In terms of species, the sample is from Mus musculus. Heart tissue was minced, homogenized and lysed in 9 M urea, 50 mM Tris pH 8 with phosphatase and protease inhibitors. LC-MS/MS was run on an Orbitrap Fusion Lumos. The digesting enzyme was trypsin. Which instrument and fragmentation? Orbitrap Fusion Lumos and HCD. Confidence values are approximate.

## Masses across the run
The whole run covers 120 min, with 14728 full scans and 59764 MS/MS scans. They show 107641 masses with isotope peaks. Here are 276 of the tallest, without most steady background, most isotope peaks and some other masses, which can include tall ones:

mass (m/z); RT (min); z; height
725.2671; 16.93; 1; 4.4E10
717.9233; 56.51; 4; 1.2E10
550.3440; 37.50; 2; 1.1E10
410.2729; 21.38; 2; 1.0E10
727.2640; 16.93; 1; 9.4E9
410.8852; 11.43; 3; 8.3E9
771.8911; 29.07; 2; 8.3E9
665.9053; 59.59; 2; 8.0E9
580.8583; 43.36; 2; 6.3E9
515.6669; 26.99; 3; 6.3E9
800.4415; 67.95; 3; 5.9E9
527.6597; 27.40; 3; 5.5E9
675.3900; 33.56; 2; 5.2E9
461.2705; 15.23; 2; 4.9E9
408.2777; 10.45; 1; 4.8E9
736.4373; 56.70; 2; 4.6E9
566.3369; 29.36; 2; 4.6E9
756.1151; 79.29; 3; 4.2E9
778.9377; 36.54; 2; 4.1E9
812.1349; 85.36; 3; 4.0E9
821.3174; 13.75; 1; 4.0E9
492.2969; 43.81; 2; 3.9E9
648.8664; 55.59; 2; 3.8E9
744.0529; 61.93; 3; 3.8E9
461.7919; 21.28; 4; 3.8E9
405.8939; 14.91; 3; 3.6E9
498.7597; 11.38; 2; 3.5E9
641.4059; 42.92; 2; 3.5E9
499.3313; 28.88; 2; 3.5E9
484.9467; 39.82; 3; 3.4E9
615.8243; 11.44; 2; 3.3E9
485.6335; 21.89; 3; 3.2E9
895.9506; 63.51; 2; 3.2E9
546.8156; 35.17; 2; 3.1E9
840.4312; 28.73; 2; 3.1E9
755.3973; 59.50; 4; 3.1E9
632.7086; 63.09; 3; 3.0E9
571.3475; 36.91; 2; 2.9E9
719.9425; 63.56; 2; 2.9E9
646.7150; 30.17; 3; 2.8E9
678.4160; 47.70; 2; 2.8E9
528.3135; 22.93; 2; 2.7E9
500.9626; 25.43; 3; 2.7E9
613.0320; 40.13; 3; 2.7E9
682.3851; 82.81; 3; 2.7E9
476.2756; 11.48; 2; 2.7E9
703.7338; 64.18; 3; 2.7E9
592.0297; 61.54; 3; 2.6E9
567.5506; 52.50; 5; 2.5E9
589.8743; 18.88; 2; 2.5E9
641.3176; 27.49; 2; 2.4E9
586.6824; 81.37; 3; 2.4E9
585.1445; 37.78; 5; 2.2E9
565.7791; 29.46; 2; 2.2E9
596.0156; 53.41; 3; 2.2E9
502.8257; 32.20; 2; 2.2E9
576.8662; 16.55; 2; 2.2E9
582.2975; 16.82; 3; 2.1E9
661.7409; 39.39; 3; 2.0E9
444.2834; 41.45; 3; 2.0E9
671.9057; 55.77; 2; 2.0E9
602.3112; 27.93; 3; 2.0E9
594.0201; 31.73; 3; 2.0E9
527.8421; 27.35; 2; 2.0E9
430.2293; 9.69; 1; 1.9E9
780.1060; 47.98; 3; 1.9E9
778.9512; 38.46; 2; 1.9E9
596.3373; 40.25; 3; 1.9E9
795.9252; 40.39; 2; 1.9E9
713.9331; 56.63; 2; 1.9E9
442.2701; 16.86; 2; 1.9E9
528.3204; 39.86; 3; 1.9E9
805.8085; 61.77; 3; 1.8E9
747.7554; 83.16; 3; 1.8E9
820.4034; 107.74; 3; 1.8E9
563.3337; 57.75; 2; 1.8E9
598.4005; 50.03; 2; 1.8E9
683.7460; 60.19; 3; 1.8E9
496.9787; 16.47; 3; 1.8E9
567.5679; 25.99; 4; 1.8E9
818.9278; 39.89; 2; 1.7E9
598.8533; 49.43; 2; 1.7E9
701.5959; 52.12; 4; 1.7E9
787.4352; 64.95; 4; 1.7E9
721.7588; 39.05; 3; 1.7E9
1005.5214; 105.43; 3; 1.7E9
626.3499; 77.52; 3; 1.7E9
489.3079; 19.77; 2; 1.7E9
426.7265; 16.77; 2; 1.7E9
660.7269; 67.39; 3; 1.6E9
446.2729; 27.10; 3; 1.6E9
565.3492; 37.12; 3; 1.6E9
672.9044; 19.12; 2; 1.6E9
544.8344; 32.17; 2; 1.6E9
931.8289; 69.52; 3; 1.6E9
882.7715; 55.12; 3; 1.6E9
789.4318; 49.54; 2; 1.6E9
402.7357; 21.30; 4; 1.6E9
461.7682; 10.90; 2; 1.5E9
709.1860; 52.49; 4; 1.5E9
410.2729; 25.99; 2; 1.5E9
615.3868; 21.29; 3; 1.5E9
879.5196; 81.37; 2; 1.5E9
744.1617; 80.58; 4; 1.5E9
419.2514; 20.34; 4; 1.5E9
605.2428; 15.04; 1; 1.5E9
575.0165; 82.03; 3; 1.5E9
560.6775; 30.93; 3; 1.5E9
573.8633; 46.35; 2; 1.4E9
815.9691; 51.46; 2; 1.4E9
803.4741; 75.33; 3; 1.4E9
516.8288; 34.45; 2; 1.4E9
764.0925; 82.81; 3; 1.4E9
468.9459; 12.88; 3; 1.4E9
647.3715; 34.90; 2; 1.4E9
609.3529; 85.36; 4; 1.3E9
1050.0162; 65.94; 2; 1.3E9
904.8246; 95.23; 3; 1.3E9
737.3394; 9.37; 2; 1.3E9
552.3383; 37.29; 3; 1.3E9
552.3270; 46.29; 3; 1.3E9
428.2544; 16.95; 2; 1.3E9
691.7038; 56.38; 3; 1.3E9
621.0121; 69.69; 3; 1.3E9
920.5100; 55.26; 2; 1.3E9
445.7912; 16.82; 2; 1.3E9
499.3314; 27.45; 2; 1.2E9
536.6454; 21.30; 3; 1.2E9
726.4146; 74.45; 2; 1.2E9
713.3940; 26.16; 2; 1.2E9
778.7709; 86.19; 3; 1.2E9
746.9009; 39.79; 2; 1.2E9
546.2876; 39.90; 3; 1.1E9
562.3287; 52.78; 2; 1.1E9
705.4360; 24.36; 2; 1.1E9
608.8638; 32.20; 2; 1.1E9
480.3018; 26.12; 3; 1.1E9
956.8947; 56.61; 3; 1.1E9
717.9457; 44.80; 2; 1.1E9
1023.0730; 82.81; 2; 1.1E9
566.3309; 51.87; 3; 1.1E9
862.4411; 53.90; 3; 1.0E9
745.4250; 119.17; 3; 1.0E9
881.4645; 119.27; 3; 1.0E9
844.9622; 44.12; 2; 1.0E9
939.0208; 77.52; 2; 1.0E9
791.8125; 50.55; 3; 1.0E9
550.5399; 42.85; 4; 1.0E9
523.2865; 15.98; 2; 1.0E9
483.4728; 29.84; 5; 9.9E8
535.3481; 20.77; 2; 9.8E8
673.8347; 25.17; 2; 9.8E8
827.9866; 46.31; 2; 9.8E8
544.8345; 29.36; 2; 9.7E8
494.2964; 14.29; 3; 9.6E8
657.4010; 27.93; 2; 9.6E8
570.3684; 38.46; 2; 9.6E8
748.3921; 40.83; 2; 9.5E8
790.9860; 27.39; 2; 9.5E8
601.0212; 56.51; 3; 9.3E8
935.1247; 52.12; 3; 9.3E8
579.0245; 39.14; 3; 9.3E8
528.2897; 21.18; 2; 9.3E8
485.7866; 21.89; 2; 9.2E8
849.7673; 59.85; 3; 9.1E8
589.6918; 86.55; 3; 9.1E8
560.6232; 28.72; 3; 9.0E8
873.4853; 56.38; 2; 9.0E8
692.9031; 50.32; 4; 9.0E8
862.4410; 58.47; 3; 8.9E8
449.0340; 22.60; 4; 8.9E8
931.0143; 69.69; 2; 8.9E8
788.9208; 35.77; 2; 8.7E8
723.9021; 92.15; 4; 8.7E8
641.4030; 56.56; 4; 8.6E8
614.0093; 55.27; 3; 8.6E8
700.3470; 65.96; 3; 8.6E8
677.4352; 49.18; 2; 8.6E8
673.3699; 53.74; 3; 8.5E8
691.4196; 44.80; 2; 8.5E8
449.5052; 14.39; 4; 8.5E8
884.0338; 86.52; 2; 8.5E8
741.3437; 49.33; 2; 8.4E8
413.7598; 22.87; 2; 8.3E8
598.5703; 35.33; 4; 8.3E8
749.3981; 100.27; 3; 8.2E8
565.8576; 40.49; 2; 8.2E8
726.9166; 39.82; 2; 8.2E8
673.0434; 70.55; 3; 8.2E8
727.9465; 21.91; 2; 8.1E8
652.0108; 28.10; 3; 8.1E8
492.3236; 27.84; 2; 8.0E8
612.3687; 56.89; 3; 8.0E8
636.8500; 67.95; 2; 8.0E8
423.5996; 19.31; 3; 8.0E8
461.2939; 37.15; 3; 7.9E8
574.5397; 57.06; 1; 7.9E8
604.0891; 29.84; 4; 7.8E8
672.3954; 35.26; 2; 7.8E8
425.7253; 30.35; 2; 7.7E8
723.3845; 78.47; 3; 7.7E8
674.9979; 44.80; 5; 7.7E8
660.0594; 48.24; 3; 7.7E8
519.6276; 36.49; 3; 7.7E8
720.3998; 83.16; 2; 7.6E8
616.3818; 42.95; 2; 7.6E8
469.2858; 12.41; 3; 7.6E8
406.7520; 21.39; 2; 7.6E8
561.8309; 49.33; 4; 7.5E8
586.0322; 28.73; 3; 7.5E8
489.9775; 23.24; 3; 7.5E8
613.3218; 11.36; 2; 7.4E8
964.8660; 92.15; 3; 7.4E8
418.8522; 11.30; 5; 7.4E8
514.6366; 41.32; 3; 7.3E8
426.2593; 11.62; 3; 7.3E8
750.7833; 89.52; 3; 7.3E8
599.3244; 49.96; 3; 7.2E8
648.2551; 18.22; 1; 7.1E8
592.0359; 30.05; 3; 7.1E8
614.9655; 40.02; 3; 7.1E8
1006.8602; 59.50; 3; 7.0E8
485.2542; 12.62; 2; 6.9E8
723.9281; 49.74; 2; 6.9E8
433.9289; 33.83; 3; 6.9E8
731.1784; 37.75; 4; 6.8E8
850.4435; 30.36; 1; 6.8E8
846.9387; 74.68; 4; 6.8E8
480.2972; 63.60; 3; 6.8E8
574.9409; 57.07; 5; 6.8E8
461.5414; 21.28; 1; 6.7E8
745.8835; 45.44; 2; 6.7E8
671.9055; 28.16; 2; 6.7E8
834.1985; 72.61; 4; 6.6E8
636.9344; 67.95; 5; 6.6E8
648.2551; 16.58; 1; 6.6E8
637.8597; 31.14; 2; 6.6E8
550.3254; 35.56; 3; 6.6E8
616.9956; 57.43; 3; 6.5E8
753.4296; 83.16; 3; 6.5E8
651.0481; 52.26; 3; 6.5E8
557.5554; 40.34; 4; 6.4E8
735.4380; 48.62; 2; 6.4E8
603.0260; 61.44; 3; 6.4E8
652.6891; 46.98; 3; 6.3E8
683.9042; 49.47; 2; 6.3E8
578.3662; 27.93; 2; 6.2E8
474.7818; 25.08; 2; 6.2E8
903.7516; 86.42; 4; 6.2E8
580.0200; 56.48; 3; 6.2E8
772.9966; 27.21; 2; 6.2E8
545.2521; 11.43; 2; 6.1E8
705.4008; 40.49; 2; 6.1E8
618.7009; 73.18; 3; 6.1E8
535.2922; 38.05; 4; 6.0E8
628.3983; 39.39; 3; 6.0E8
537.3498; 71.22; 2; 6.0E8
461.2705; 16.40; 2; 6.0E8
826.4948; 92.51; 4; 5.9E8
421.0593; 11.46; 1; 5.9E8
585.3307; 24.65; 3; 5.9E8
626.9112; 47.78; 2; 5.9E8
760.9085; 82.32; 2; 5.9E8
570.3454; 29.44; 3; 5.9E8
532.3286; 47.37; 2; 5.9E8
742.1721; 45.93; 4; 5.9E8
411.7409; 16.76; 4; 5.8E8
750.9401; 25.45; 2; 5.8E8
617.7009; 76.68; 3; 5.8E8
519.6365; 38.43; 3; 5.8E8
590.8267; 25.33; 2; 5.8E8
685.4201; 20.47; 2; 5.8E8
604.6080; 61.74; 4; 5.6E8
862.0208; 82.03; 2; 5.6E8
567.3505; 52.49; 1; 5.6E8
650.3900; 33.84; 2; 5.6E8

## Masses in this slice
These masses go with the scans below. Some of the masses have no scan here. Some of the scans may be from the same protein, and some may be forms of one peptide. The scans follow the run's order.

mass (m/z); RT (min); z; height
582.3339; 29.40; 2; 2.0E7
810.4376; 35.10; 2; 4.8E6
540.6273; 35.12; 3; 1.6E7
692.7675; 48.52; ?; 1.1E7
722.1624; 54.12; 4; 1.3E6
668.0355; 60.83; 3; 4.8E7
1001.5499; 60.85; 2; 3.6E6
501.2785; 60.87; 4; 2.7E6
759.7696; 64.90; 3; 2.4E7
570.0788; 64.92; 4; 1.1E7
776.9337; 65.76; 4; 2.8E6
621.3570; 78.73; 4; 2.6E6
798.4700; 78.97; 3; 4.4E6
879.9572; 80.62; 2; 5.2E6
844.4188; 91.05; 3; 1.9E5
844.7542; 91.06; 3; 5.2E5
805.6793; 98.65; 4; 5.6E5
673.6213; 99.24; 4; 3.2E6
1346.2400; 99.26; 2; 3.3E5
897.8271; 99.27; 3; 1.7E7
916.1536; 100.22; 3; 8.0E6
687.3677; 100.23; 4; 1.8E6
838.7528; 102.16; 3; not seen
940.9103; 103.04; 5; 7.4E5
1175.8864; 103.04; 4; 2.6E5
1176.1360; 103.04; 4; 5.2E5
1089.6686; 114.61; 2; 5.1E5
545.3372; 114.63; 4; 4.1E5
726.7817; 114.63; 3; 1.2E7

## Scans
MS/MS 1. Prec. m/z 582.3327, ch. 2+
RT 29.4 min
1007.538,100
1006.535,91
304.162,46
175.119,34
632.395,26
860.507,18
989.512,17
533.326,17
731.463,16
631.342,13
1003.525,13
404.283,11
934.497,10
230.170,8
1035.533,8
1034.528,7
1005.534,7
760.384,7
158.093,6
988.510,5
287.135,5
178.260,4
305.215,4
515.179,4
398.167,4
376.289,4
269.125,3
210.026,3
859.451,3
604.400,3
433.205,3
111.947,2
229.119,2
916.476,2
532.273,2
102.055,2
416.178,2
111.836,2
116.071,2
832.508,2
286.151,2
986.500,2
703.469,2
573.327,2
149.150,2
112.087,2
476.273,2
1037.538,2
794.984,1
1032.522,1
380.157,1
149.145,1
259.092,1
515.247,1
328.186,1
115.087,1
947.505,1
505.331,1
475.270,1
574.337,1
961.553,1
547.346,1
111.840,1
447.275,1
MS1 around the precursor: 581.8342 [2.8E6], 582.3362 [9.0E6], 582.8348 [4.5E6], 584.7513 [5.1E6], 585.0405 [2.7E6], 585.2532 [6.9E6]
Call: [TMTpro]-VEVVEER
Confidence in the match: secure, 99%
Source protein: Major vault protein (Mvp, Q9EQK5)
Peak labels: {"y2": 304.162, "y1": 175.119, "b3": 632.395, "b5": 860.507, "b2": 533.326, "b4": 731.463, "y5": 631.342, "b1": 404.283, "y6": 760.384, "y1-NH3": 158.093, "y2-NH3": 287.135, "cleaved tag": 305.215, "a1": 376.289, "a3": 604.400, "y3": 433.205, "y4": 532.273, "immonium E": 102.055, "y3-NH3": 416.178, "a5": 832.508, "y2-H2O": 286.151, "a4": 703.469, "p-H2O^2": 573.327, "immonium R-NH3": 112.087, "y4-NH3": 515.247, "internal EVV": 328.186, "a2": 505.331}

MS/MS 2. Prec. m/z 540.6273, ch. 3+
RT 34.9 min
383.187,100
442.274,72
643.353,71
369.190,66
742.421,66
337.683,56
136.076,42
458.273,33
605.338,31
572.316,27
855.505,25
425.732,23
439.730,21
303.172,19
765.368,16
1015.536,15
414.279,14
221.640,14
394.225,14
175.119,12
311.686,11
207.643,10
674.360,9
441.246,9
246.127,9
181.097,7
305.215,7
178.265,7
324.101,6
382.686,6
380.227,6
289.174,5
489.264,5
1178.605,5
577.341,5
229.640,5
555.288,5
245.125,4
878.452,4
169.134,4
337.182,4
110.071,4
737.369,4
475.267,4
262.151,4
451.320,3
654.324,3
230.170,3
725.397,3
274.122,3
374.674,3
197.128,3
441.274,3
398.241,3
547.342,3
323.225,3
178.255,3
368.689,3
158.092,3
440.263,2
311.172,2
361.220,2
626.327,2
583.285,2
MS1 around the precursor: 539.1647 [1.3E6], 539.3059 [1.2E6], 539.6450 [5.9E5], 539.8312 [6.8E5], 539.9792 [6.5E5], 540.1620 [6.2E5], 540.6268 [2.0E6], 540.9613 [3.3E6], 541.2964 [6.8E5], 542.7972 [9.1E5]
Call: [TMTpro]-HYC[Carbamidomethyl]IVANPVSR
Confidence in the match: secure, 99%
Source protein: Major vault protein (Mvp, Q9EQK5)
Peak labels: {"b3^2": 383.187, "b1": 442.274, "y6": 643.353, "y7": 742.421, "immonium Y": 136.076, "y4": 458.273, "b2": 605.338, "y5": 572.316, "y8": 855.505, "b4^2": 439.730, "b2^2": 303.172, "b3": 765.368, "y9": 1015.536, "a1": 414.279, "b1^2": 221.640, "y1": 175.119, "y4-NH3": 441.246, "internal C[Carbamidomethyl]I-CO": 246.127, "cleaved tag": 305.215, "internal YC[Carbamidomethyl]": 324.101, "b5^2": 489.264, "y10": 1178.605, "a2": 577.341, "y4^2": 229.640, "y5-NH3": 555.288, "y2-NH3": 245.125, "b4": 878.452, "internal PV-CO": 169.134, "immonium H": 110.071, "a3": 737.369, "y2": 262.151, "y7-NH3": 725.397, "internal C[Carbamidomethyl]I": 274.122, "internal PV": 197.128, "internal IVAN": 398.241, "y1-NH3": 158.092, "y4-H2O": 440.263, "internal NPV": 311.172, "y3": 361.220, "y6-NH3": 626.327}

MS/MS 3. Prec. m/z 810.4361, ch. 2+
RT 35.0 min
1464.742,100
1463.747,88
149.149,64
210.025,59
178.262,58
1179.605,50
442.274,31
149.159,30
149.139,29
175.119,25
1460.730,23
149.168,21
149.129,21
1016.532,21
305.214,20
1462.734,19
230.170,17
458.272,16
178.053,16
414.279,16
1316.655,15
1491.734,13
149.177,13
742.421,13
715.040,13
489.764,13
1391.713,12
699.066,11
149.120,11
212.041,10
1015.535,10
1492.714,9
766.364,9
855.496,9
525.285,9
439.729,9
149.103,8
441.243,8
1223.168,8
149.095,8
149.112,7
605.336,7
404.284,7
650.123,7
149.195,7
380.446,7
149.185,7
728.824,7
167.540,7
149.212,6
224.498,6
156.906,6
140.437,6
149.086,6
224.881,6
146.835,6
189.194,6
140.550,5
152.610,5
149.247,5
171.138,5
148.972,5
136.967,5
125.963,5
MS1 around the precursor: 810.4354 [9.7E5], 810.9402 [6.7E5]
The same neutral mass as scan 2, in a different charge state and at about the same time. Shared peaks include that scan's b1, b2, y1, y4, y7, y8 and y9.
Call: [TMTpro]-HYC[Carbamidomethyl]IVANPVSR
Confidence in the match: probable, 90%
Source protein: Major vault protein (Mvp, Q9EQK5)
Peak labels: {"b1": 442.274, "y1": 175.119, "cleaved tag": 305.214, "y4": 458.272, "a1": 414.279, "y7": 742.421, "y9": 1015.535, "y8": 855.496, "y4-NH3": 441.243, "b2": 605.336}

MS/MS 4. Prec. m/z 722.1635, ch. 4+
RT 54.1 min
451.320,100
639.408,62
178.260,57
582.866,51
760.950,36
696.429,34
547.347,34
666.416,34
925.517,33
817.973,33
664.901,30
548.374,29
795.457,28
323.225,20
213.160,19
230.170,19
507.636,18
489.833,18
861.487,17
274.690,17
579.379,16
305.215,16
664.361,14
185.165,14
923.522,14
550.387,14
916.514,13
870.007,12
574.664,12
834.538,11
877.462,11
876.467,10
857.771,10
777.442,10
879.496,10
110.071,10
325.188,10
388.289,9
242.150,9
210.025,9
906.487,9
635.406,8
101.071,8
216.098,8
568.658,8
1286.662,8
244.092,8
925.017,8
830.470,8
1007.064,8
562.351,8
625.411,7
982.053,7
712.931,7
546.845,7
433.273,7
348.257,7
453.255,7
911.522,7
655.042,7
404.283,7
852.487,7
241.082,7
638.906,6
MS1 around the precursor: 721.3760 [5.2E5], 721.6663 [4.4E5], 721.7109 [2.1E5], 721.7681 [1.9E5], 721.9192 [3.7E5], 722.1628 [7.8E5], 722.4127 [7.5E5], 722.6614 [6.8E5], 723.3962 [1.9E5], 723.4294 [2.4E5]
Call: [TMTpro]-GAIK[TMTpro]DALNENSQLQESQK[TMTpro]
Confidence in the match: secure, 99%
Source protein: Melanoma inhibitory activity protein 2 (Mia2, Q91ZV0)
Peak labels: {"y1": 451.320, "b7^2": 639.408, "b6^2": 582.866, "b9^2": 760.950, "b8^2": 696.429, "b5^2": 547.347, "y3": 666.416, "b12^2": 925.517, "b10^2": 817.973, "y4": 795.457, "b4^2": 489.833, "b11^2": 861.487, "y2": 579.379, "cleaved tag": 305.215, "b12-H2O^2": 916.514, "y4-H2O": 777.442, "internal QL": 242.150, "y5-NH3": 906.487, "immonium Q": 101.071, "internal SQ": 216.098, "internal NE": 244.092, "y2-NH3": 562.351, "b13^2": 982.053, "b2": 433.273, "y5-H2O^2": 453.255, "b11-H2O^2": 852.487}

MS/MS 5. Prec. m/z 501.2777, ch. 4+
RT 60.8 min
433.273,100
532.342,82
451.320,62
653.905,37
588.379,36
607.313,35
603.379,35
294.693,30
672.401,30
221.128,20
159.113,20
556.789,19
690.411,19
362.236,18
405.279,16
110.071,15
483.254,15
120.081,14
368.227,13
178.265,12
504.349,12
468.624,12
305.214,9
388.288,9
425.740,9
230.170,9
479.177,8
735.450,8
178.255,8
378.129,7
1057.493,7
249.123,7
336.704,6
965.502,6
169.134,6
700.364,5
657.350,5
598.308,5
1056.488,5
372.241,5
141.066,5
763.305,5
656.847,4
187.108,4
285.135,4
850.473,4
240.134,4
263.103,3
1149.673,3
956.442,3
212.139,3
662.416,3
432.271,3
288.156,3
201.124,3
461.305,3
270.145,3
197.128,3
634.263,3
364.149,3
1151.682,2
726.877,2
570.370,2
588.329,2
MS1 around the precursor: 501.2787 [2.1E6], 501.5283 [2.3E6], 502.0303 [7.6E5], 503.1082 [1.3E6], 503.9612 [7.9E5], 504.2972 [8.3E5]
Call: [TMTpro]-GAVASVTFDDFHK[TMTpro]
Confidence in the match: secure, 99%
Source protein: Major vault protein (Mvp, Q9EQK5)
Peak labels: {"b2": 433.273, "b3": 532.342, "y1": 451.320, "y2": 588.379, "y7^2": 607.313, "b4": 603.379, "y2^2": 294.693, "b5-H2O": 672.401, "internal TF-CO": 221.128, "internal SV-CO": 159.113, "y6^2": 556.789, "b5": 690.411, "b1": 362.236, "a2": 405.279, "immonium H": 110.071, "y5^2": 483.254, "immonium F": 120.081, "y3^2": 368.227, "a3": 504.349, "cleaved tag": 305.214, "y4^2": 425.740, "internal TFDD": 479.177, "y3": 735.450, "internal FDD": 378.129, "internal TF": 249.123, "y5": 965.502, "y9^2": 700.364, "y8^2 isotope": 657.350, "y7-H2O^2": 598.308, "y8^2": 656.847, "internal SV": 187.108, "internal FH": 285.135, "y4": 850.473, "internal FD": 263.103, "a5": 662.416, "internal SVT": 288.156, "internal VT": 201.124, "internal SVT-H2O": 270.145, "internal TFD": 364.149, "y10-H2O^2": 726.877, "y2-H2O": 570.370}

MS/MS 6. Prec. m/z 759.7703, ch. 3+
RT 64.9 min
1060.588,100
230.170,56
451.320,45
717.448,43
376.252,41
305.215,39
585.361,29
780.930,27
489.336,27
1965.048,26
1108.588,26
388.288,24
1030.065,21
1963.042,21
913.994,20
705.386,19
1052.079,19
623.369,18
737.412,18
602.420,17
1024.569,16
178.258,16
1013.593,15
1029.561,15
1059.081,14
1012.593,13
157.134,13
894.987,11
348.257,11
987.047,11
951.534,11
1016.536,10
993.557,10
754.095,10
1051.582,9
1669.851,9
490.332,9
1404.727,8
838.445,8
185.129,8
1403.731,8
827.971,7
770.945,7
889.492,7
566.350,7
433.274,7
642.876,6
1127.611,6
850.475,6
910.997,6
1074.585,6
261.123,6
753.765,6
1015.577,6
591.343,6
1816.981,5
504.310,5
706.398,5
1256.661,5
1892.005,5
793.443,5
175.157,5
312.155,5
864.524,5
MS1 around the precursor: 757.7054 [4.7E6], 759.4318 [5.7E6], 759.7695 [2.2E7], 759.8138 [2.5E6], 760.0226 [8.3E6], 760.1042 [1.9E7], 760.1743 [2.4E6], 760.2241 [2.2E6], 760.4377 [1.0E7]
Call: [TMTpro]-ALLDFEDK[TMTpro]NGDK[TMTpro]
Confidence in the match: secure, 99%
Source protein: Major vault protein (Mvp, Q9EQK5)
Peak labels: {"y1": 451.320, "b4": 717.448, "b1": 376.252, "cleaved tag": 305.215, "y5^2": 585.361, "y8^2": 780.930, "b2": 489.336, "b7": 1108.588, "b11^2": 913.994, "y3": 623.369, "y4": 737.412, "b3": 602.420, "y10^2": 894.987, "a1": 348.257, "y11^2": 951.534, "b6": 993.557, "p-NH3^3": 754.095, "y9^2": 838.445, "b9^2": 827.971, "b8^2": 770.945, "y2": 566.350, "y6^2": 642.876, "p-H2O^3": 753.765, "b5": 864.524}

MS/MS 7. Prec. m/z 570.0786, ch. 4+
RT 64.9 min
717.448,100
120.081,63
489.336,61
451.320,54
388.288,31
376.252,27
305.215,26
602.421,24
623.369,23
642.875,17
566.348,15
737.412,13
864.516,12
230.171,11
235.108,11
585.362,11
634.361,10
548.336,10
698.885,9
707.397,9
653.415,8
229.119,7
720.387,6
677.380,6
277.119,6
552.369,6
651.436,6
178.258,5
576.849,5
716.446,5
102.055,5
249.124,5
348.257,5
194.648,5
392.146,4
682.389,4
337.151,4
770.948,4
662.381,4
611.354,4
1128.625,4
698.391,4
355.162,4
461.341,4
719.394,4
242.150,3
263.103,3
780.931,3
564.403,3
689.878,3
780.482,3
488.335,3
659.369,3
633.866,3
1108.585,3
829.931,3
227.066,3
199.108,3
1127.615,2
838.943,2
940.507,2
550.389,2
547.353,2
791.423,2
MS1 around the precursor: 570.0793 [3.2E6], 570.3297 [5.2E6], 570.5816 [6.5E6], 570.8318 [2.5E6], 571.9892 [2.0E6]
The same neutral mass as scan 6, in a different charge state and at about the same time. Recurring here: scan 6's b8^2, y1, y2, y3, y4, y5^2, y6^2 and y8^2.
Call: [TMTpro]-ALLDFEDK[TMTpro]NGDK[TMTpro]
Confidence in the match: secure, 99%
Source protein: Major vault protein (Mvp, Q9EQK5)
Peak labels: {"b4": 717.448, "immonium F": 120.081, "b2": 489.336, "y1": 451.320, "b1": 376.252, "cleaved tag": 305.215, "b3": 602.421, "y3": 623.369, "y6^2": 642.875, "y2": 566.348, "y4": 737.412, "b5": 864.516, "internal DF-CO": 235.108, "y5^2": 585.362, "y6-NH3^2": 634.361, "y2-H2O": 548.336, "y7-NH3^2": 698.885, "y7^2": 707.397, "internal LD": 229.119, "y4-NH3": 720.387, "internal EDK[TMTpro]": 677.380, "internal FE": 277.119, "y5-NH3^2": 576.849, "immonium E": 102.055, "internal FE-CO": 249.124, "a1": 348.257, "internal DFE": 392.146, "b8^2": 770.948, "internal DK[TMTpro]N": 662.381, "y7-H2O^2": 698.391, "a2": 461.341, "internal DF": 263.103, "y8^2": 780.931, "internal EDK[TMTpro]-H2O": 659.369, "y6-H2O^2": 633.866, "b7": 1108.585, "y9-NH3^2": 829.931, "internal K[TMTpro]N": 547.353, "internal EDK[TMTpro]N": 791.423}

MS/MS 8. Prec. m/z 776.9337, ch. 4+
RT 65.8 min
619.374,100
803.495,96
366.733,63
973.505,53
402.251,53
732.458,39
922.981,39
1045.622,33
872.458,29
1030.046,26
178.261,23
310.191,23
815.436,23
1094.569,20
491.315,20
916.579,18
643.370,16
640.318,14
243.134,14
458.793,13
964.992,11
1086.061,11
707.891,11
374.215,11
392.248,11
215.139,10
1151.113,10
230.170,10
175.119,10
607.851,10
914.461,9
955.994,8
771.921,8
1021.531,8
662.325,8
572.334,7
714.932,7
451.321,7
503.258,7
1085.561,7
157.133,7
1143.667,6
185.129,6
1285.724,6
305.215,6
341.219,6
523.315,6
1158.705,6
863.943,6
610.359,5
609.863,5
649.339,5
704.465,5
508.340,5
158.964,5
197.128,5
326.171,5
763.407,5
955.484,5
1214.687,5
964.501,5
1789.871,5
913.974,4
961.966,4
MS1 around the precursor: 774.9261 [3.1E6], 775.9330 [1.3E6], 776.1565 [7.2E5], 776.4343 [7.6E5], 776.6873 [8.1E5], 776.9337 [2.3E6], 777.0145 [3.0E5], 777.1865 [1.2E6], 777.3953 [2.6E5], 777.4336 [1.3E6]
Call: [TMTpro]-SVQLAIEITTNSQEAAAK[TMTpro]HEAQR via the M+1 peak
Confidence in the match: secure, 99%
Source protein: Major vault protein (Mvp, Q9EQK5)
Peak labels: {"b3": 619.374, "b5": 803.495, "y15^2": 973.505, "b4": 732.458, "y14^2": 922.981, "b7": 1045.622, "y13^2": 872.458, "y16^2": 1030.046, "y12^2": 815.436, "y17^2": 1094.569, "b2": 491.315, "b6": 916.579, "y9^2": 643.370, "y5": 640.318, "internal IE": 243.134, "y15-NH3^2": 964.992, "y17-NH3^2": 1086.061, "y10^2": 707.891, "y3": 374.215, "b1": 392.248, "internal IT": 215.139, "y18^2": 1151.113, "y1": 175.119, "y8^2": 607.851, "y14-NH3^2": 914.461, "y11^2": 771.921, "y16-NH3^2": 1021.531, "y7^2": 572.334, "y4": 503.258, "y17-H2O^2": 1085.561, "internal LA-CO": 157.133, "internal LA": 185.129, "y9": 1285.724, "cleaved tag": 305.215, "internal VQL": 341.219, "b8": 1158.705, "y13-NH3^2": 863.943, "y15^3": 649.339, "a4": 704.465, "internal IT-H2O": 197.128, "y11-NH3^2": 763.407, "y8": 1214.687, "y15-H2O^2": 964.501, "y14-H2O^2": 913.974}

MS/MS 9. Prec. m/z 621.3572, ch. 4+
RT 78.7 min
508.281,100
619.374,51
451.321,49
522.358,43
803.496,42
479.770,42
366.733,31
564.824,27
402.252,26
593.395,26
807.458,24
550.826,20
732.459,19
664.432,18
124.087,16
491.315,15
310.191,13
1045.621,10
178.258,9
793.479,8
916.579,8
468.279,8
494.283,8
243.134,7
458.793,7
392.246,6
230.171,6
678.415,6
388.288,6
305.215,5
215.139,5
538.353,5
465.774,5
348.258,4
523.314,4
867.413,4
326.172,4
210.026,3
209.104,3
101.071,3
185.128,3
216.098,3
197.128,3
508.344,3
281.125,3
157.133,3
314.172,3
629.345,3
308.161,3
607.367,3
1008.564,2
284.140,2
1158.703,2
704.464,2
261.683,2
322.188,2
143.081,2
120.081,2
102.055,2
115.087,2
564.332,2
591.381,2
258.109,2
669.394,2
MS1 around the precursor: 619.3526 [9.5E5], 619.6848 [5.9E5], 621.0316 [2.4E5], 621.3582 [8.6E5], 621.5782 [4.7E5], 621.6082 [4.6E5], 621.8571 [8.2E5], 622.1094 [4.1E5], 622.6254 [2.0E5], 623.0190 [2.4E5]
Call: [TMTpro]-SVQLAIEITTNSQEAAAK[TMTpro]
Confidence in the match: secure, 99%
Source protein: Major vault protein (Mvp, Q9EQK5)
Peak labels: {"b3": 619.374, "y1": 451.321, "y2": 522.358, "b5": 803.496, "y3": 593.395, "b4": 732.459, "y4": 664.432, "b2": 491.315, "b7": 1045.621, "y5": 793.479, "b6": 916.579, "internal IE": 243.134, "b1": 392.246, "cleaved tag": 305.215, "internal IT": 215.139, "immonium Q": 101.071, "internal LA": 185.128, "internal TN": 216.098, "internal IT-H2O": 197.128, "internal LA-CO": 157.133, "internal AIE": 314.172, "y7": 1008.564, "b8": 1158.703, "a4": 704.464, "y2^2": 261.683, "internal AA": 143.081, "immonium E": 102.055, "internal AA-CO": 115.087, "a3": 591.381, "internal QE": 258.109}

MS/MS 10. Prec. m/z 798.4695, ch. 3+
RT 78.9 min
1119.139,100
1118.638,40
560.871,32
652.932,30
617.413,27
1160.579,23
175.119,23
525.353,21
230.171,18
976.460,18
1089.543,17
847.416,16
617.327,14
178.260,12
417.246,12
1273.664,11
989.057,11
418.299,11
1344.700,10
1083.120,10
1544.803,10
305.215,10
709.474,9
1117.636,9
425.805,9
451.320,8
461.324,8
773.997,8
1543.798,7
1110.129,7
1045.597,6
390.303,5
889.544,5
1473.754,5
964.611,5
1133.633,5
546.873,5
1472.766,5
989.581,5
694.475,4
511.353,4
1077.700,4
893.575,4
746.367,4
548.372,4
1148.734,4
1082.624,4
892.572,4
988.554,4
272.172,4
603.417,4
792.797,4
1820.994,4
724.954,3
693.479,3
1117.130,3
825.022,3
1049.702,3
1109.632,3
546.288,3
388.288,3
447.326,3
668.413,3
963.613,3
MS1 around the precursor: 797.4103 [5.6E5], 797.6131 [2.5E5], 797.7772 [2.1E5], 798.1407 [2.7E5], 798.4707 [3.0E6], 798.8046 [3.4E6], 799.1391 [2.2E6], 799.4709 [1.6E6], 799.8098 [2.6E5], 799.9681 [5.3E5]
Call: [TMTpro]-LK[TMTpro]AQALAIETEAELER
Confidence in the match: secure, 99%
Source protein: Major vault protein (Mvp, Q9EQK5)
Peak labels: {"b5^2": 560.871, "b7^2": 652.932, "b6^2": 617.413, "y10": 1160.579, "y1": 175.119, "b4^2": 525.353, "y8": 976.460, "y9": 1089.543, "y7": 847.416, "y5": 617.327, "y3": 417.246, "y11": 1273.664, "b1": 418.299, "y12": 1344.700, "y14 isotope": 1544.803, "cleaved tag": 305.215, "b8^2": 709.474, "b2^2": 425.805, "b3^2": 461.324, "b9^2": 773.997, "y14": 1543.798, "a1": 390.303, "y13": 1472.766, "y6": 746.367, "y15^2": 988.554, "p-NH3^3": 792.797, "b4": 1049.702, "y4": 546.288}

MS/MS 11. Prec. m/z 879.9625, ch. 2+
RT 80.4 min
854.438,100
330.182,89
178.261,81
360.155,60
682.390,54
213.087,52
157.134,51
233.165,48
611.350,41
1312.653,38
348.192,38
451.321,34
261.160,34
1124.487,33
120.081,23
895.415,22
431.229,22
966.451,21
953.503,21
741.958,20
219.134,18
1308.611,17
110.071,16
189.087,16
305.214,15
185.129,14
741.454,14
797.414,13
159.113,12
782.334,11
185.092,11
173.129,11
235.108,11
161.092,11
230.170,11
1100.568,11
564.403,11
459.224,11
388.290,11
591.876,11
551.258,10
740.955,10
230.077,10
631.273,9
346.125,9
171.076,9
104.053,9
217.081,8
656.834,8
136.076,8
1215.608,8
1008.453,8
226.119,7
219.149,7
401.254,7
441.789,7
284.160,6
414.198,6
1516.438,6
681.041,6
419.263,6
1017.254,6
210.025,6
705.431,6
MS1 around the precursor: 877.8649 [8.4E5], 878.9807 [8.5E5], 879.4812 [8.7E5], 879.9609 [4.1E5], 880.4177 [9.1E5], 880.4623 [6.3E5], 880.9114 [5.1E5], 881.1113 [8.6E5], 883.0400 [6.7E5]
Call: LFSVPDFVGDAC[Carbamidomethyl]K[TMTpro]
Confidence in the match: secure, 99%
Source protein: Major vault protein (Mvp, Q9EQK5)
Peak labels: {"y5": 854.438, "b3-H2O": 330.182, "internal PDF": 360.155, "y3": 682.390, "internal PD": 213.087, "a2": 233.165, "y2": 611.350, "y9": 1312.653, "b3": 348.192, "y1": 451.321, "b2": 261.160, "immonium F": 120.081, "internal FSVP": 431.229, "y6": 953.503, "cleaved tag": 305.214, "y4": 797.414, "internal PD-CO": 185.092, "internal FS": 235.108, "y7": 1100.568, "internal VPDF": 459.224, "internal PDFVGD": 631.273, "y9^2": 656.834, "y8": 1215.608, "internal SVP": 284.160}

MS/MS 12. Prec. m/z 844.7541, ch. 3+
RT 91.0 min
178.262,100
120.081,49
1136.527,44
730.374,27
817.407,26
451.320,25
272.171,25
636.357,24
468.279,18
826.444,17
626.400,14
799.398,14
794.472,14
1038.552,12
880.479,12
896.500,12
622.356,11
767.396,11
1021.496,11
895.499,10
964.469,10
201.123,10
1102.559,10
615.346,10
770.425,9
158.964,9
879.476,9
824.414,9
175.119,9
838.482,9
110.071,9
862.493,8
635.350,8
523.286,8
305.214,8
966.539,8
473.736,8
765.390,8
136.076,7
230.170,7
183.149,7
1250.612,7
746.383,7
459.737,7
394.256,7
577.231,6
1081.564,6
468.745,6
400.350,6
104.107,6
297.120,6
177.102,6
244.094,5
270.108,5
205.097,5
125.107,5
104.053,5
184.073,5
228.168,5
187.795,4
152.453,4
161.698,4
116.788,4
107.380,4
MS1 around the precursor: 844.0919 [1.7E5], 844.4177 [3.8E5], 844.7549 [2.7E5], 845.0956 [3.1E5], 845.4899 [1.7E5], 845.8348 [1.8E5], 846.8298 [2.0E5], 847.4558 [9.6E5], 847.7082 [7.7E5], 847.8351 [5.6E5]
Call: [TMTpro]-M[Oxidation]AVFGFEMSEDAGPDGALLPR via the M+2 peak
Confidence in the match: secure, 99%
Source protein: Major vault protein (Mvp, Q9EQK5)
Peak labels: {"immonium F": 120.081, "y2": 272.171, "b5": 826.444, "y6": 626.400, "b7-CH4SO": 1038.552, "y9 isotope": 896.500, "b3": 622.356, "y9": 895.499, "b7": 1102.559, "y1": 175.119, "y8": 838.482, "b2": 523.286, "cleaved tag": 305.214, "y10": 966.539, "y11": 1081.564, "internal DAG": 244.094, "internal GPD": 270.108, "immonium M": 104.053}

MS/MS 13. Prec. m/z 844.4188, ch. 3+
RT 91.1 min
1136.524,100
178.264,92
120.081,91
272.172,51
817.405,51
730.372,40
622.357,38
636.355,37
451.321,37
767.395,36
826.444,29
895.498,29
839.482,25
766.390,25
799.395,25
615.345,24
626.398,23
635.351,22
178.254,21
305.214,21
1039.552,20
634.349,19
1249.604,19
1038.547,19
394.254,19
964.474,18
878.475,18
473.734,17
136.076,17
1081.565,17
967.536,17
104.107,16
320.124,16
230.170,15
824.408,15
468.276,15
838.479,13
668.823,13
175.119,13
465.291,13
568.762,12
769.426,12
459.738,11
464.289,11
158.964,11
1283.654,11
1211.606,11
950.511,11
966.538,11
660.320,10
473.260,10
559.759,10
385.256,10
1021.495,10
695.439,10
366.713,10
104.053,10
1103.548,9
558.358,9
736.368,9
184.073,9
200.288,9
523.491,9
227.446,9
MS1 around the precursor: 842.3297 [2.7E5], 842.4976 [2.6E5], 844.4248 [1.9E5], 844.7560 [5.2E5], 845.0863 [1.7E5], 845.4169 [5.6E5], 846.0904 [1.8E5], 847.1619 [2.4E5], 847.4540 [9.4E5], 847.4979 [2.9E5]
Call: [TMTpro]-M[Oxidation]AVFGFEMSEDAGPDGALLPR via the M+1 peak
Confidence in the match: secure, 99%
Source protein: Major vault protein (Mvp, Q9EQK5)
Peak labels: {"immonium F": 120.081, "y2": 272.172, "b3": 622.357, "b5": 826.444, "y9": 895.498, "y8 isotope": 839.482, "y6": 626.398, "cleaved tag": 305.214, "y9-NH3": 878.475, "y11": 1081.565, "y10 isotope": 967.536, "y8": 838.479, "y1": 175.119, "b4": 769.426, "y10": 966.538, "y3": 385.256, "immonium M": 104.053, "b3-CH4SO": 558.358}

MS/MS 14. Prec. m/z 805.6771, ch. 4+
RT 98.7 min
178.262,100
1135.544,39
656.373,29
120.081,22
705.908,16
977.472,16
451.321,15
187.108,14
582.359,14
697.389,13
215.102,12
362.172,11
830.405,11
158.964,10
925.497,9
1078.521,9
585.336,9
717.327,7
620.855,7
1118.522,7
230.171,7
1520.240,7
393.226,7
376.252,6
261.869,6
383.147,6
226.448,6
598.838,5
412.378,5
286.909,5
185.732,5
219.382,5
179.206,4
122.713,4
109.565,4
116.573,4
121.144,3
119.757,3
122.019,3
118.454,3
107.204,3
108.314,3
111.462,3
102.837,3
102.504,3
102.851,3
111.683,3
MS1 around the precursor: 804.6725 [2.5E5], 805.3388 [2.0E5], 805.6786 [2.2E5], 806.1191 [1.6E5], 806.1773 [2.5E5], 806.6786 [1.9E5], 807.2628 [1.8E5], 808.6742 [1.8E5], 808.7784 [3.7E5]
Call: [TMTpro]-MK[TMTpro]DWAAVLGEADDGNLDLDMK[TMTpro]
Confidence in the match: probable, 90%
Source protein: Melanoma inhibitory activity protein 2 (Mia2, Q91ZV0)
Peak labels: {"b6^2": 656.373, "b7^2": 705.908, "y1": 451.321, "y2": 582.359, "y3": 697.389, "y5": 925.497, "b4^2": 585.336, "b5^2": 620.855}

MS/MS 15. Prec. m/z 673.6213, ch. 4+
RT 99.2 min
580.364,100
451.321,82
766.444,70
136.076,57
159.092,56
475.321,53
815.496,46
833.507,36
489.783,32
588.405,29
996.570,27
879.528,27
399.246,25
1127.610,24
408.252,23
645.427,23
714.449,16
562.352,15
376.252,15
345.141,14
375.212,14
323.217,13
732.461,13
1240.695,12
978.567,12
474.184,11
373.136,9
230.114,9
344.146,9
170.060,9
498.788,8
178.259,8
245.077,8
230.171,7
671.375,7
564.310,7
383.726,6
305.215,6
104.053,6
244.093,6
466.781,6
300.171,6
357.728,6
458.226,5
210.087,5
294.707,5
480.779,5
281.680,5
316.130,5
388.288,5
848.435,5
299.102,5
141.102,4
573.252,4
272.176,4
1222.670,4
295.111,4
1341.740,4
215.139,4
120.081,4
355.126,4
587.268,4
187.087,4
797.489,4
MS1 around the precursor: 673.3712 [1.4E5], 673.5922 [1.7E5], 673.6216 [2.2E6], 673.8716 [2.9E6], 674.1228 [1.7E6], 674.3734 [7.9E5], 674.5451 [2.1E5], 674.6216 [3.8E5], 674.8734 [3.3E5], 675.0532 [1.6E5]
Call: [TMTpro]-AVIGSTYMLTQDEVLWEK[TMTpro]
Confidence in the match: secure, 99%
Source protein: Major vault protein (Mvp, Q9EQK5)
Peak labels: {"y2": 580.364, "y1": 451.321, "y3": 766.444, "immonium Y": 136.076, "immonium W": 159.092, "b2": 475.321, "b6-H2O": 815.496, "b6": 833.507, "b3": 588.405, "b7": 996.570, "y4": 879.528, "b8": 1127.610, "b4": 645.427, "b5-H2O": 714.449, "y2-H2O": 562.352, "b1": 376.252, "internal TQD": 345.141, "y3-NH3^2": 375.212, "b5": 732.461, "b9": 1240.695, "b7-H2O": 978.567, "internal TQDE": 474.184, "internal QDE": 373.136, "internal TQ": 230.114, "internal DEV": 344.146, "internal DE": 245.077, "y3^2": 383.726, "cleaved tag": 305.215, "immonium M": 104.053, "internal QD": 244.093, "internal LW": 300.171, "internal LTQD": 458.226, "y2-H2O^2": 281.680, "internal WE": 316.130, "internal LW-CO": 272.176, "y7": 1222.670, "internal YM": 295.111, "b10": 1341.740, "internal LT": 215.139, "internal QDE-H2O": 355.126}

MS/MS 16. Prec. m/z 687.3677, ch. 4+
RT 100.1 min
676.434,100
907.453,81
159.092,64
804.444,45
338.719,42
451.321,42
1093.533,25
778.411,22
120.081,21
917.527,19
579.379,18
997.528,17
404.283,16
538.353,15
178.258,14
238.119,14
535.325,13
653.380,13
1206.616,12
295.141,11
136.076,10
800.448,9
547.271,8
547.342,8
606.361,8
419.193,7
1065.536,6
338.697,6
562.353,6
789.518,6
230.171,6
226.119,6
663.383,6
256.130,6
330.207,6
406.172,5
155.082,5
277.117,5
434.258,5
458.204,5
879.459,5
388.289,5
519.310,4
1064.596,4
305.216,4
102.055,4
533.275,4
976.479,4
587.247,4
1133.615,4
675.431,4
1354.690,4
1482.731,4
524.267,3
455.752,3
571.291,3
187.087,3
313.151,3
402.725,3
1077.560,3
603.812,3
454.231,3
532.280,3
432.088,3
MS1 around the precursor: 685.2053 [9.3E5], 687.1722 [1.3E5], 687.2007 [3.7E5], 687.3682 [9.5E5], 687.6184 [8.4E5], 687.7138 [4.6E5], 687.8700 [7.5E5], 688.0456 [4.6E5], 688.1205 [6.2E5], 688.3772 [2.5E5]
Call: [TMTpro]-VMAGDEWLFEGPGTYIPQK[TMTpro]
Confidence in the match: secure, 99%
Source protein: Major vault protein (Mvp, Q9EQK5)
Peak labels: {"y3": 676.434, "b6": 907.453, "immonium W": 159.092, "y3^2": 338.719, "y1": 451.321, "b7": 1093.533, "b5": 778.411, "immonium F": 120.081, "y2": 579.379, "b1": 404.283, "internal PGT-H2O": 238.119, "b2": 535.325, "b8": 1206.616, "immonium Y": 136.076, "b3": 606.361, "internal PGTY": 419.193, "a7": 1065.536, "y2-NH3": 562.353, "y4": 789.518, "internal PQ": 226.119, "b4": 663.383, "internal PGT": 256.130, "y3-NH3^2": 330.207, "internal GP": 155.082, "internal FE": 277.117, "a6": 879.459, "cleaved tag": 305.216, "immonium E": 102.055, "b10": 1482.731, "internal GPGT": 313.151, "internal PGTYI": 532.280}

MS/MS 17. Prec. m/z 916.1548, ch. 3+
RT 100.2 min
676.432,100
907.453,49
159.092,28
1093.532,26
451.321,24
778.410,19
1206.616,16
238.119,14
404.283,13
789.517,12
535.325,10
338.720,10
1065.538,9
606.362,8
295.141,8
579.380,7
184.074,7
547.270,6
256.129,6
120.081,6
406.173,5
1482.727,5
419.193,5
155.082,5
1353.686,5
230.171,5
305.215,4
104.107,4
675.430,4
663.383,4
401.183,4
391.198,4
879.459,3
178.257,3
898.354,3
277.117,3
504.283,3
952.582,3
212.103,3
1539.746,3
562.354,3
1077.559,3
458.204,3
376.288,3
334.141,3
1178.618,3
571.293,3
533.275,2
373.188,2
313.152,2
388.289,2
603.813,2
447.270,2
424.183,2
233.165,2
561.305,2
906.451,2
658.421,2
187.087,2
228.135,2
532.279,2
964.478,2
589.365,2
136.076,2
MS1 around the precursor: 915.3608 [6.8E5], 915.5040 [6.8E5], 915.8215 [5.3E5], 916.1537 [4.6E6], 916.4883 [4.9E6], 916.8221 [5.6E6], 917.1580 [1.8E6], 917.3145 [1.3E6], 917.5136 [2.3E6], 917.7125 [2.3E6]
Same neutral mass as scan 16, at another charge and at about the same time. The peaks in common include that scan's b7, b8, b10, y1, y2, y3, y3^2 and y4.
Call: [TMTpro]-VMAGDEWLFEGPGTYIPQK[TMTpro]
Confidence in the match: secure, 99%
Source protein: Major vault protein (Mvp, Q9EQK5)
Peak labels: {"y3": 676.432, "b6": 907.453, "immonium W": 159.092, "b7": 1093.532, "y1": 451.321, "b5": 778.410, "b8": 1206.616, "internal PGT-H2O": 238.119, "b1": 404.283, "y4": 789.517, "b2": 535.325, "y3^2": 338.720, "a7": 1065.538, "b3": 606.362, "y2": 579.380, "internal PGT": 256.129, "immonium F": 120.081, "b10": 1482.727, "internal PGTY": 419.193, "internal GP": 155.082, "b9": 1353.686, "cleaved tag": 305.215, "b4": 663.383, "a6": 879.459, "internal FE": 277.117, "y5": 952.582, "internal GPG": 212.103, "b11": 1539.746, "y2-NH3": 562.354, "a1": 376.288, "internal FEG": 334.141, "a8": 1178.618, "internal GPGT": 313.152, "y3-H2O": 658.421, "internal PGTYI": 532.279, "immonium Y": 136.076}

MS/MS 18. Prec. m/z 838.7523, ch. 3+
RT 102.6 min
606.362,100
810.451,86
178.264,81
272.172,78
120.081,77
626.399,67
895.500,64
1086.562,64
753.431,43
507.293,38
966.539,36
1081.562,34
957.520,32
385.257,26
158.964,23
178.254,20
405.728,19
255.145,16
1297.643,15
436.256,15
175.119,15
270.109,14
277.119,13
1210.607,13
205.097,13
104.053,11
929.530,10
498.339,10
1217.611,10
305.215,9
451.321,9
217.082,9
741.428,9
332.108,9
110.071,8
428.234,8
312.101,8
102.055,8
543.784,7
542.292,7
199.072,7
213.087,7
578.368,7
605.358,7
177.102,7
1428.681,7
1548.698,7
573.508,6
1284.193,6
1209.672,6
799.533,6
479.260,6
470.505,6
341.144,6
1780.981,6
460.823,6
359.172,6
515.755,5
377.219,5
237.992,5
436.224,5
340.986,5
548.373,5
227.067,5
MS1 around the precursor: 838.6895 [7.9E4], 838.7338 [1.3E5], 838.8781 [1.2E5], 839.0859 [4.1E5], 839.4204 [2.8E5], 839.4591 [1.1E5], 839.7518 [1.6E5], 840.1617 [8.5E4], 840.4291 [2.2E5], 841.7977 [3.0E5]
Call: [TMTpro]-MAVFGFEMSEDAGPDGALLPR
Confidence in the match: secure, 99%
Source protein: Major vault protein (Mvp, Q9EQK5)
Peak labels: {"b3": 606.362, "b5": 810.451, "y2": 272.172, "immonium F": 120.081, "y6": 626.399, "y9": 895.500, "b7": 1086.562, "b4": 753.431, "b2": 507.293, "y10": 966.539, "y11": 1081.562, "b6": 957.520, "y3": 385.257, "y2-NH3": 255.145, "y13": 1297.643, "b1": 436.256, "y1": 175.119, "internal GPD": 270.109, "internal FE": 277.119, "y12": 1210.607, "internal FG": 205.097, "immonium M": 104.053, "a6": 929.530, "y4": 498.339, "b8": 1217.611, "cleaved tag": 305.215, "internal SE": 217.082, "y7": 741.428, "internal SED": 332.108, "immonium E": 102.055, "internal SE-H2O": 199.072, "internal PD": 213.087, "a3": 578.368, "internal FG-CO": 177.102, "y14": 1428.681, "b11": 1548.698, "internal DAGP": 341.144}

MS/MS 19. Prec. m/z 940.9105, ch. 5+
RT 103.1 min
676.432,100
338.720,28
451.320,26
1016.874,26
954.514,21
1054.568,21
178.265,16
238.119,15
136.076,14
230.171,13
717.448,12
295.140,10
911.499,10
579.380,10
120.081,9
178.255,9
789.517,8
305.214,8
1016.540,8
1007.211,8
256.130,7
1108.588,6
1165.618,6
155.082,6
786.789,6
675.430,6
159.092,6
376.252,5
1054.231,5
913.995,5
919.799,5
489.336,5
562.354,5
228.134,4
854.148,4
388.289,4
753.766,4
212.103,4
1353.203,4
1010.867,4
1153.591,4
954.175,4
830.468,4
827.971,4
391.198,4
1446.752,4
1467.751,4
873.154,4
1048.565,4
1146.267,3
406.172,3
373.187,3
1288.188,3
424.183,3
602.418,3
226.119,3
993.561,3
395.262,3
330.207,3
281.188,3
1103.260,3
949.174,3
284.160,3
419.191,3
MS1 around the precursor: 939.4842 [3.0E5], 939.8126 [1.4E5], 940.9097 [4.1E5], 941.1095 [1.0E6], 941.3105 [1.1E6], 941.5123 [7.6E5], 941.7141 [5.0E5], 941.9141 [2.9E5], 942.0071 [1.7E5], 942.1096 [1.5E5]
Compared with scan 17, the neutral mass is about 1954.07 Da heavier. Shared peaks include that scan's y1, y2, y3, y3^2 and y4.
Call: [TMTpro]-ALLDFEDK[TMTpro]NGDK[TMTpro]VMAGDEWLFEGPGTYIPQK[TMTpro]
Confidence in the match: secure, 99%
Source protein: Major vault protein (Mvp, Q9EQK5)
Peak labels: {"y3": 676.432, "y3^2": 338.720, "y1": 451.320, "b19^3 isotope": 1016.874, "b18^3": 954.514, "internal PGT-H2O": 238.119, "immonium Y": 136.076, "b4": 717.448, "b17^3": 911.499, "y2": 579.380, "immonium F": 120.081, "y4": 789.517, "cleaved tag": 305.214, "b19^3": 1016.540, "internal PGT": 256.130, "b7": 1108.588, "internal GP": 155.082, "b13^3": 786.789, "immonium W": 159.092, "b1": 376.252, "b20^3": 1054.231, "b11^2": 913.995, "b2": 489.336, "y2-NH3": 562.354, "b15^3": 854.148, "b12^3": 753.766, "internal GPG": 212.103, "b14^3": 830.468, "b9^2": 827.971, "b16^3": 873.154, "b22^3": 1146.267, "b3": 602.418, "internal PQ": 226.119, "b6": 993.561, "y4^2": 395.262, "y3-NH3^2": 330.207, "b21^3": 1103.260, "internal PGTY": 419.191}

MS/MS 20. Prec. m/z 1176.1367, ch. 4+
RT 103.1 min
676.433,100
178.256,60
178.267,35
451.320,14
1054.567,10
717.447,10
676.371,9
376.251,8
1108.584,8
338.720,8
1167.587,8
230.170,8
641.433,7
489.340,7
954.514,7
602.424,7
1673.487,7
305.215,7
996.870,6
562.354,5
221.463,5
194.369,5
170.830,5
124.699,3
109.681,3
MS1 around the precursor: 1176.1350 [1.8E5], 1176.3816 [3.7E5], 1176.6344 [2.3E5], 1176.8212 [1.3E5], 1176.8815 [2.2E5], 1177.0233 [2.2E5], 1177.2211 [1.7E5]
Call: [TMTpro]-ALLDFEDK[TMTpro]NGDK[TMTpro]VMAGDEWLFEGPGTYIPQK[TMTpro] via the M+1 peak
Confidence in the match: favoured, 75%
Alternative assignments: [TMTpro]-ALLDFEDK[TMTpro]N[Deamidated]GDK[TMTpro]VMAGDEWLFEGPGTYIPQK[TMTpro], outside chance, 10%
Deamidation and a 13C precursor both add about 1 Da.
Source protein: Major vault protein (Mvp, Q9EQK5)
Peak labels (top candidate): {"y3": 676.433, "y1": 451.320, "b4": 717.447, "b1": 376.251, "b7": 1108.584, "y3^2": 338.720, "b2": 489.340, "b18^3": 954.514, "b3": 602.424, "cleaved tag": 305.215, "y2-NH3": 562.354}

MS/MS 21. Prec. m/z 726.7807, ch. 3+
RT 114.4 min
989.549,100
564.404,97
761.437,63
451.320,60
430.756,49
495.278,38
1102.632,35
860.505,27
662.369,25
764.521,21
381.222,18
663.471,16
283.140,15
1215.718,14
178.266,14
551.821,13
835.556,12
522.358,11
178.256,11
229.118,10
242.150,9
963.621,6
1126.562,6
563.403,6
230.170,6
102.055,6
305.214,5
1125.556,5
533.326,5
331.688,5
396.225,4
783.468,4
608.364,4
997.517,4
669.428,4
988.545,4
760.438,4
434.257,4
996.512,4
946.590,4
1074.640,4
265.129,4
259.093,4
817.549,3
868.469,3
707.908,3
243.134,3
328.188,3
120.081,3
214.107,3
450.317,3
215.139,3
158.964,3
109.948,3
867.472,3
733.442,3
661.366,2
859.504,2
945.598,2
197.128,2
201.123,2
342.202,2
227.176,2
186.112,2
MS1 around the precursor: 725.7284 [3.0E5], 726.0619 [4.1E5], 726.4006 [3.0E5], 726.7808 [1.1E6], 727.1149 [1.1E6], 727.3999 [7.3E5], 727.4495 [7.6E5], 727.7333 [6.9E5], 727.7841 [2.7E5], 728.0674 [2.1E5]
Call: [TMTpro]-EVEVVEIIQATVIK[TMTpro]
Confidence in the match: secure, 99%
Source protein: Major vault protein (Mvp, Q9EQK5)
Peak labels: {"b6": 989.549, "y2": 564.404, "b4": 761.437, "y1": 451.320, "b7": 1102.632, "b5": 860.505, "b3": 662.369, "y4": 764.521, "y3": 663.471, "b8": 1215.718, "y5": 835.556, "internal VE": 229.118, "internal IQ": 242.150, "y6": 963.621, "immonium E": 102.055, "cleaved tag": 305.214, "b2": 533.326, "b1": 434.257, "y6-NH3": 946.590, "a7": 1074.640, "y5-H2O": 817.549, "internal EI": 243.134, "internal VEV": 328.188, "internal EI-CO": 215.139, "a4": 733.442, "y6-H2O": 945.598, "internal TV": 201.123, "internal VEI": 342.202, "internal II": 227.176}

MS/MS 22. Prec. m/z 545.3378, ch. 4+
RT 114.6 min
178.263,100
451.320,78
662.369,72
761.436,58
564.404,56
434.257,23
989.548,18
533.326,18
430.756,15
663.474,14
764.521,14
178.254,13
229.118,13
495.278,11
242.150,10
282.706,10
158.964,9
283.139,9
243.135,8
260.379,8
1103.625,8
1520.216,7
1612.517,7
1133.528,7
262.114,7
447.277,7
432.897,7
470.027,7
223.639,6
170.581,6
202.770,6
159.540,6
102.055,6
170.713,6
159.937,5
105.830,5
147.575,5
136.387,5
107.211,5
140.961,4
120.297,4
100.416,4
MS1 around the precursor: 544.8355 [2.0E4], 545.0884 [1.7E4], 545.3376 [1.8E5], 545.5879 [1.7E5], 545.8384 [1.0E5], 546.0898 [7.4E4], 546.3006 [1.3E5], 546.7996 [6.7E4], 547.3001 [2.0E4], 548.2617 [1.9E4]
The same neutral mass as scan 21, in a different charge state and at about the same time. Shared peaks include that scan's b2, b3, b4, b6, y1, y2, y3 and y4.
Call: [TMTpro]-EVEVVEIIQATVIK[TMTpro]
Confidence in the match: secure, 99%
Source protein: Major vault protein (Mvp, Q9EQK5)
Peak labels: {"y1": 451.320, "b3": 662.369, "b4": 761.436, "y2": 564.404, "b1": 434.257, "b6": 989.548, "b2": 533.326, "y3": 663.474, "y4": 764.521, "internal VE": 229.118, "internal IQ": 242.150, "y2^2": 282.706, "internal EI": 243.135, "immonium E": 102.055}

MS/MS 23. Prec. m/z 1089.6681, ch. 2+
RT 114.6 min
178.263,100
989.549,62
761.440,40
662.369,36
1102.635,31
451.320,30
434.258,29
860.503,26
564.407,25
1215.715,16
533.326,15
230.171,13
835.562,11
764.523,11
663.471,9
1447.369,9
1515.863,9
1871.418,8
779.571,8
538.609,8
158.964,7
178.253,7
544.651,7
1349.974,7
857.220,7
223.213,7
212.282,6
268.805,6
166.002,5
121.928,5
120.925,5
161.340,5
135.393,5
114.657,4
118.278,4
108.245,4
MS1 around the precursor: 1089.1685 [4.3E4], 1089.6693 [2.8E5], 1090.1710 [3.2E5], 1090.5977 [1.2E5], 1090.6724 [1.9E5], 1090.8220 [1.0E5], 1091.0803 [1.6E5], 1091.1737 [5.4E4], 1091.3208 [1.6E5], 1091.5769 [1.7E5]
The same neutral mass as scan 22, in a different charge state and at about the same time. Recurring here: that scan's b2, b3, b4, b6, y1, y2, y3 and y4.
Call: [TMTpro]-EVEVVEIIQATVIK[TMTpro]
Confidence in the match: secure, 99%
Source protein: Major vault protein (Mvp, Q9EQK5)
Peak labels: {"b6": 989.549, "b4": 761.440, "b3": 662.369, "b7": 1102.635, "y1": 451.320, "b1": 434.258, "b5": 860.503, "y2": 564.407, "b8": 1215.715, "b2": 533.326, "y5": 835.562, "y4": 764.523, "y3": 663.471, "b11": 1515.863}

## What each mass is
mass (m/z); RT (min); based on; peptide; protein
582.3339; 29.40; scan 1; [TMTpro]-VEVVEER; Mvp
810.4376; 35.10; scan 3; [TMTpro]-HYC[Carbamidomethyl]IVANPVSR; Mvp
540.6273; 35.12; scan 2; [TMTpro]-HYC[Carbamidomethyl]IVANPVSR; Mvp
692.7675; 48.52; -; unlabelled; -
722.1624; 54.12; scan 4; [TMTpro]-GAIK[TMTpro]DALNENSQLQESQK[TMTpro]; Mia2
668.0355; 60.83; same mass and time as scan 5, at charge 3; [TMTpro]-GAVASVTFDDFHK[TMTpro]; Mvp
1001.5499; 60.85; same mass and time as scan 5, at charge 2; [TMTpro]-GAVASVTFDDFHK[TMTpro]; Mvp
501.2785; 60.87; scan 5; [TMTpro]-GAVASVTFDDFHK[TMTpro]; Mvp
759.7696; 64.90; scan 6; [TMTpro]-ALLDFEDK[TMTpro]NGDK[TMTpro]; Mvp
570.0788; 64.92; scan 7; [TMTpro]-ALLDFEDK[TMTpro]NGDK[TMTpro]; Mvp
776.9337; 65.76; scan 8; [TMTpro]-SVQLAIEITTNSQEAAAK[TMTpro]HEAQR via the M+1 peak; Mvp
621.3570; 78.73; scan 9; [TMTpro]-SVQLAIEITTNSQEAAAK[TMTpro]; Mvp
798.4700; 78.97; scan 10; [TMTpro]-LK[TMTpro]AQALAIETEAELER; Mvp
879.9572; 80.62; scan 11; LFSVPDFVGDAC[Carbamidomethyl]K[TMTpro]; Mvp
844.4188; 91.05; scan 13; [TMTpro]-M[Oxidation]AVFGFEMSEDAGPDGALLPR via the M+1 peak; Mvp
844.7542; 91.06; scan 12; [TMTpro]-M[Oxidation]AVFGFEMSEDAGPDGALLPR via the M+2 peak; Mvp
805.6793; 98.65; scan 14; [TMTpro]-MK[TMTpro]DWAAVLGEADDGNLDLDMK[TMTpro]; Mia2
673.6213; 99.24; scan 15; [TMTpro]-AVIGSTYMLTQDEVLWEK[TMTpro]; Mvp
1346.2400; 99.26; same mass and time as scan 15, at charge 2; [TMTpro]-AVIGSTYMLTQDEVLWEK[TMTpro]; Mvp
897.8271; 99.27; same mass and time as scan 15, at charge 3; [TMTpro]-AVIGSTYMLTQDEVLWEK[TMTpro]; Mvp
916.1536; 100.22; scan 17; [TMTpro]-VMAGDEWLFEGPGTYIPQK[TMTpro]; Mvp
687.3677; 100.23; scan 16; [TMTpro]-VMAGDEWLFEGPGTYIPQK[TMTpro]; Mvp
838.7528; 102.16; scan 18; [TMTpro]-MAVFGFEMSEDAGPDGALLPR; Mvp
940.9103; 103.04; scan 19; [TMTpro]-ALLDFEDK[TMTpro]NGDK[TMTpro]VMAGDEWLFEGPGTYIPQK[TMTpro]; Mvp
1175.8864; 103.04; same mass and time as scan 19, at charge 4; [TMTpro]-ALLDFEDK[TMTpro]NGDK[TMTpro]VMAGDEWLFEGPGTYIPQK[TMTpro]; Mvp
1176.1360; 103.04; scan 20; [TMTpro]-ALLDFEDK[TMTpro]NGDK[TMTpro]VMAGDEWLFEGPGTYIPQK[TMTpro] via the M+1 peak (uncertain); Mvp
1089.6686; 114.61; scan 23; [TMTpro]-EVEVVEIIQATVIK[TMTpro]; Mvp
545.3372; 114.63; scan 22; [TMTpro]-EVEVVEIIQATVIK[TMTpro]; Mvp
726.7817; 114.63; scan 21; [TMTpro]-EVEVVEIIQATVIK[TMTpro]; Mvp

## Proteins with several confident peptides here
- Scans 1, 2, 3, 5, 6, 7, 8, 9, 10, 11, 12, 13, 15, 16, 17, 18, 19, 20, 21, 22 and 23: 13 peptides of Major vault protein (Mvp, Q9EQK5). These scans cover residues 57-67, 125-169, 371-377, 400-417, 561-573, 581-593, 601-621, 657-679 and 746-761 of its 861 residues.
- Scans 4 and 14: 2 peptides of Melanoma inhibitory activity protein 2 (Mia2, Q91ZV0). These scans cover residues 803-820 and 871-891 of its 1396 residues.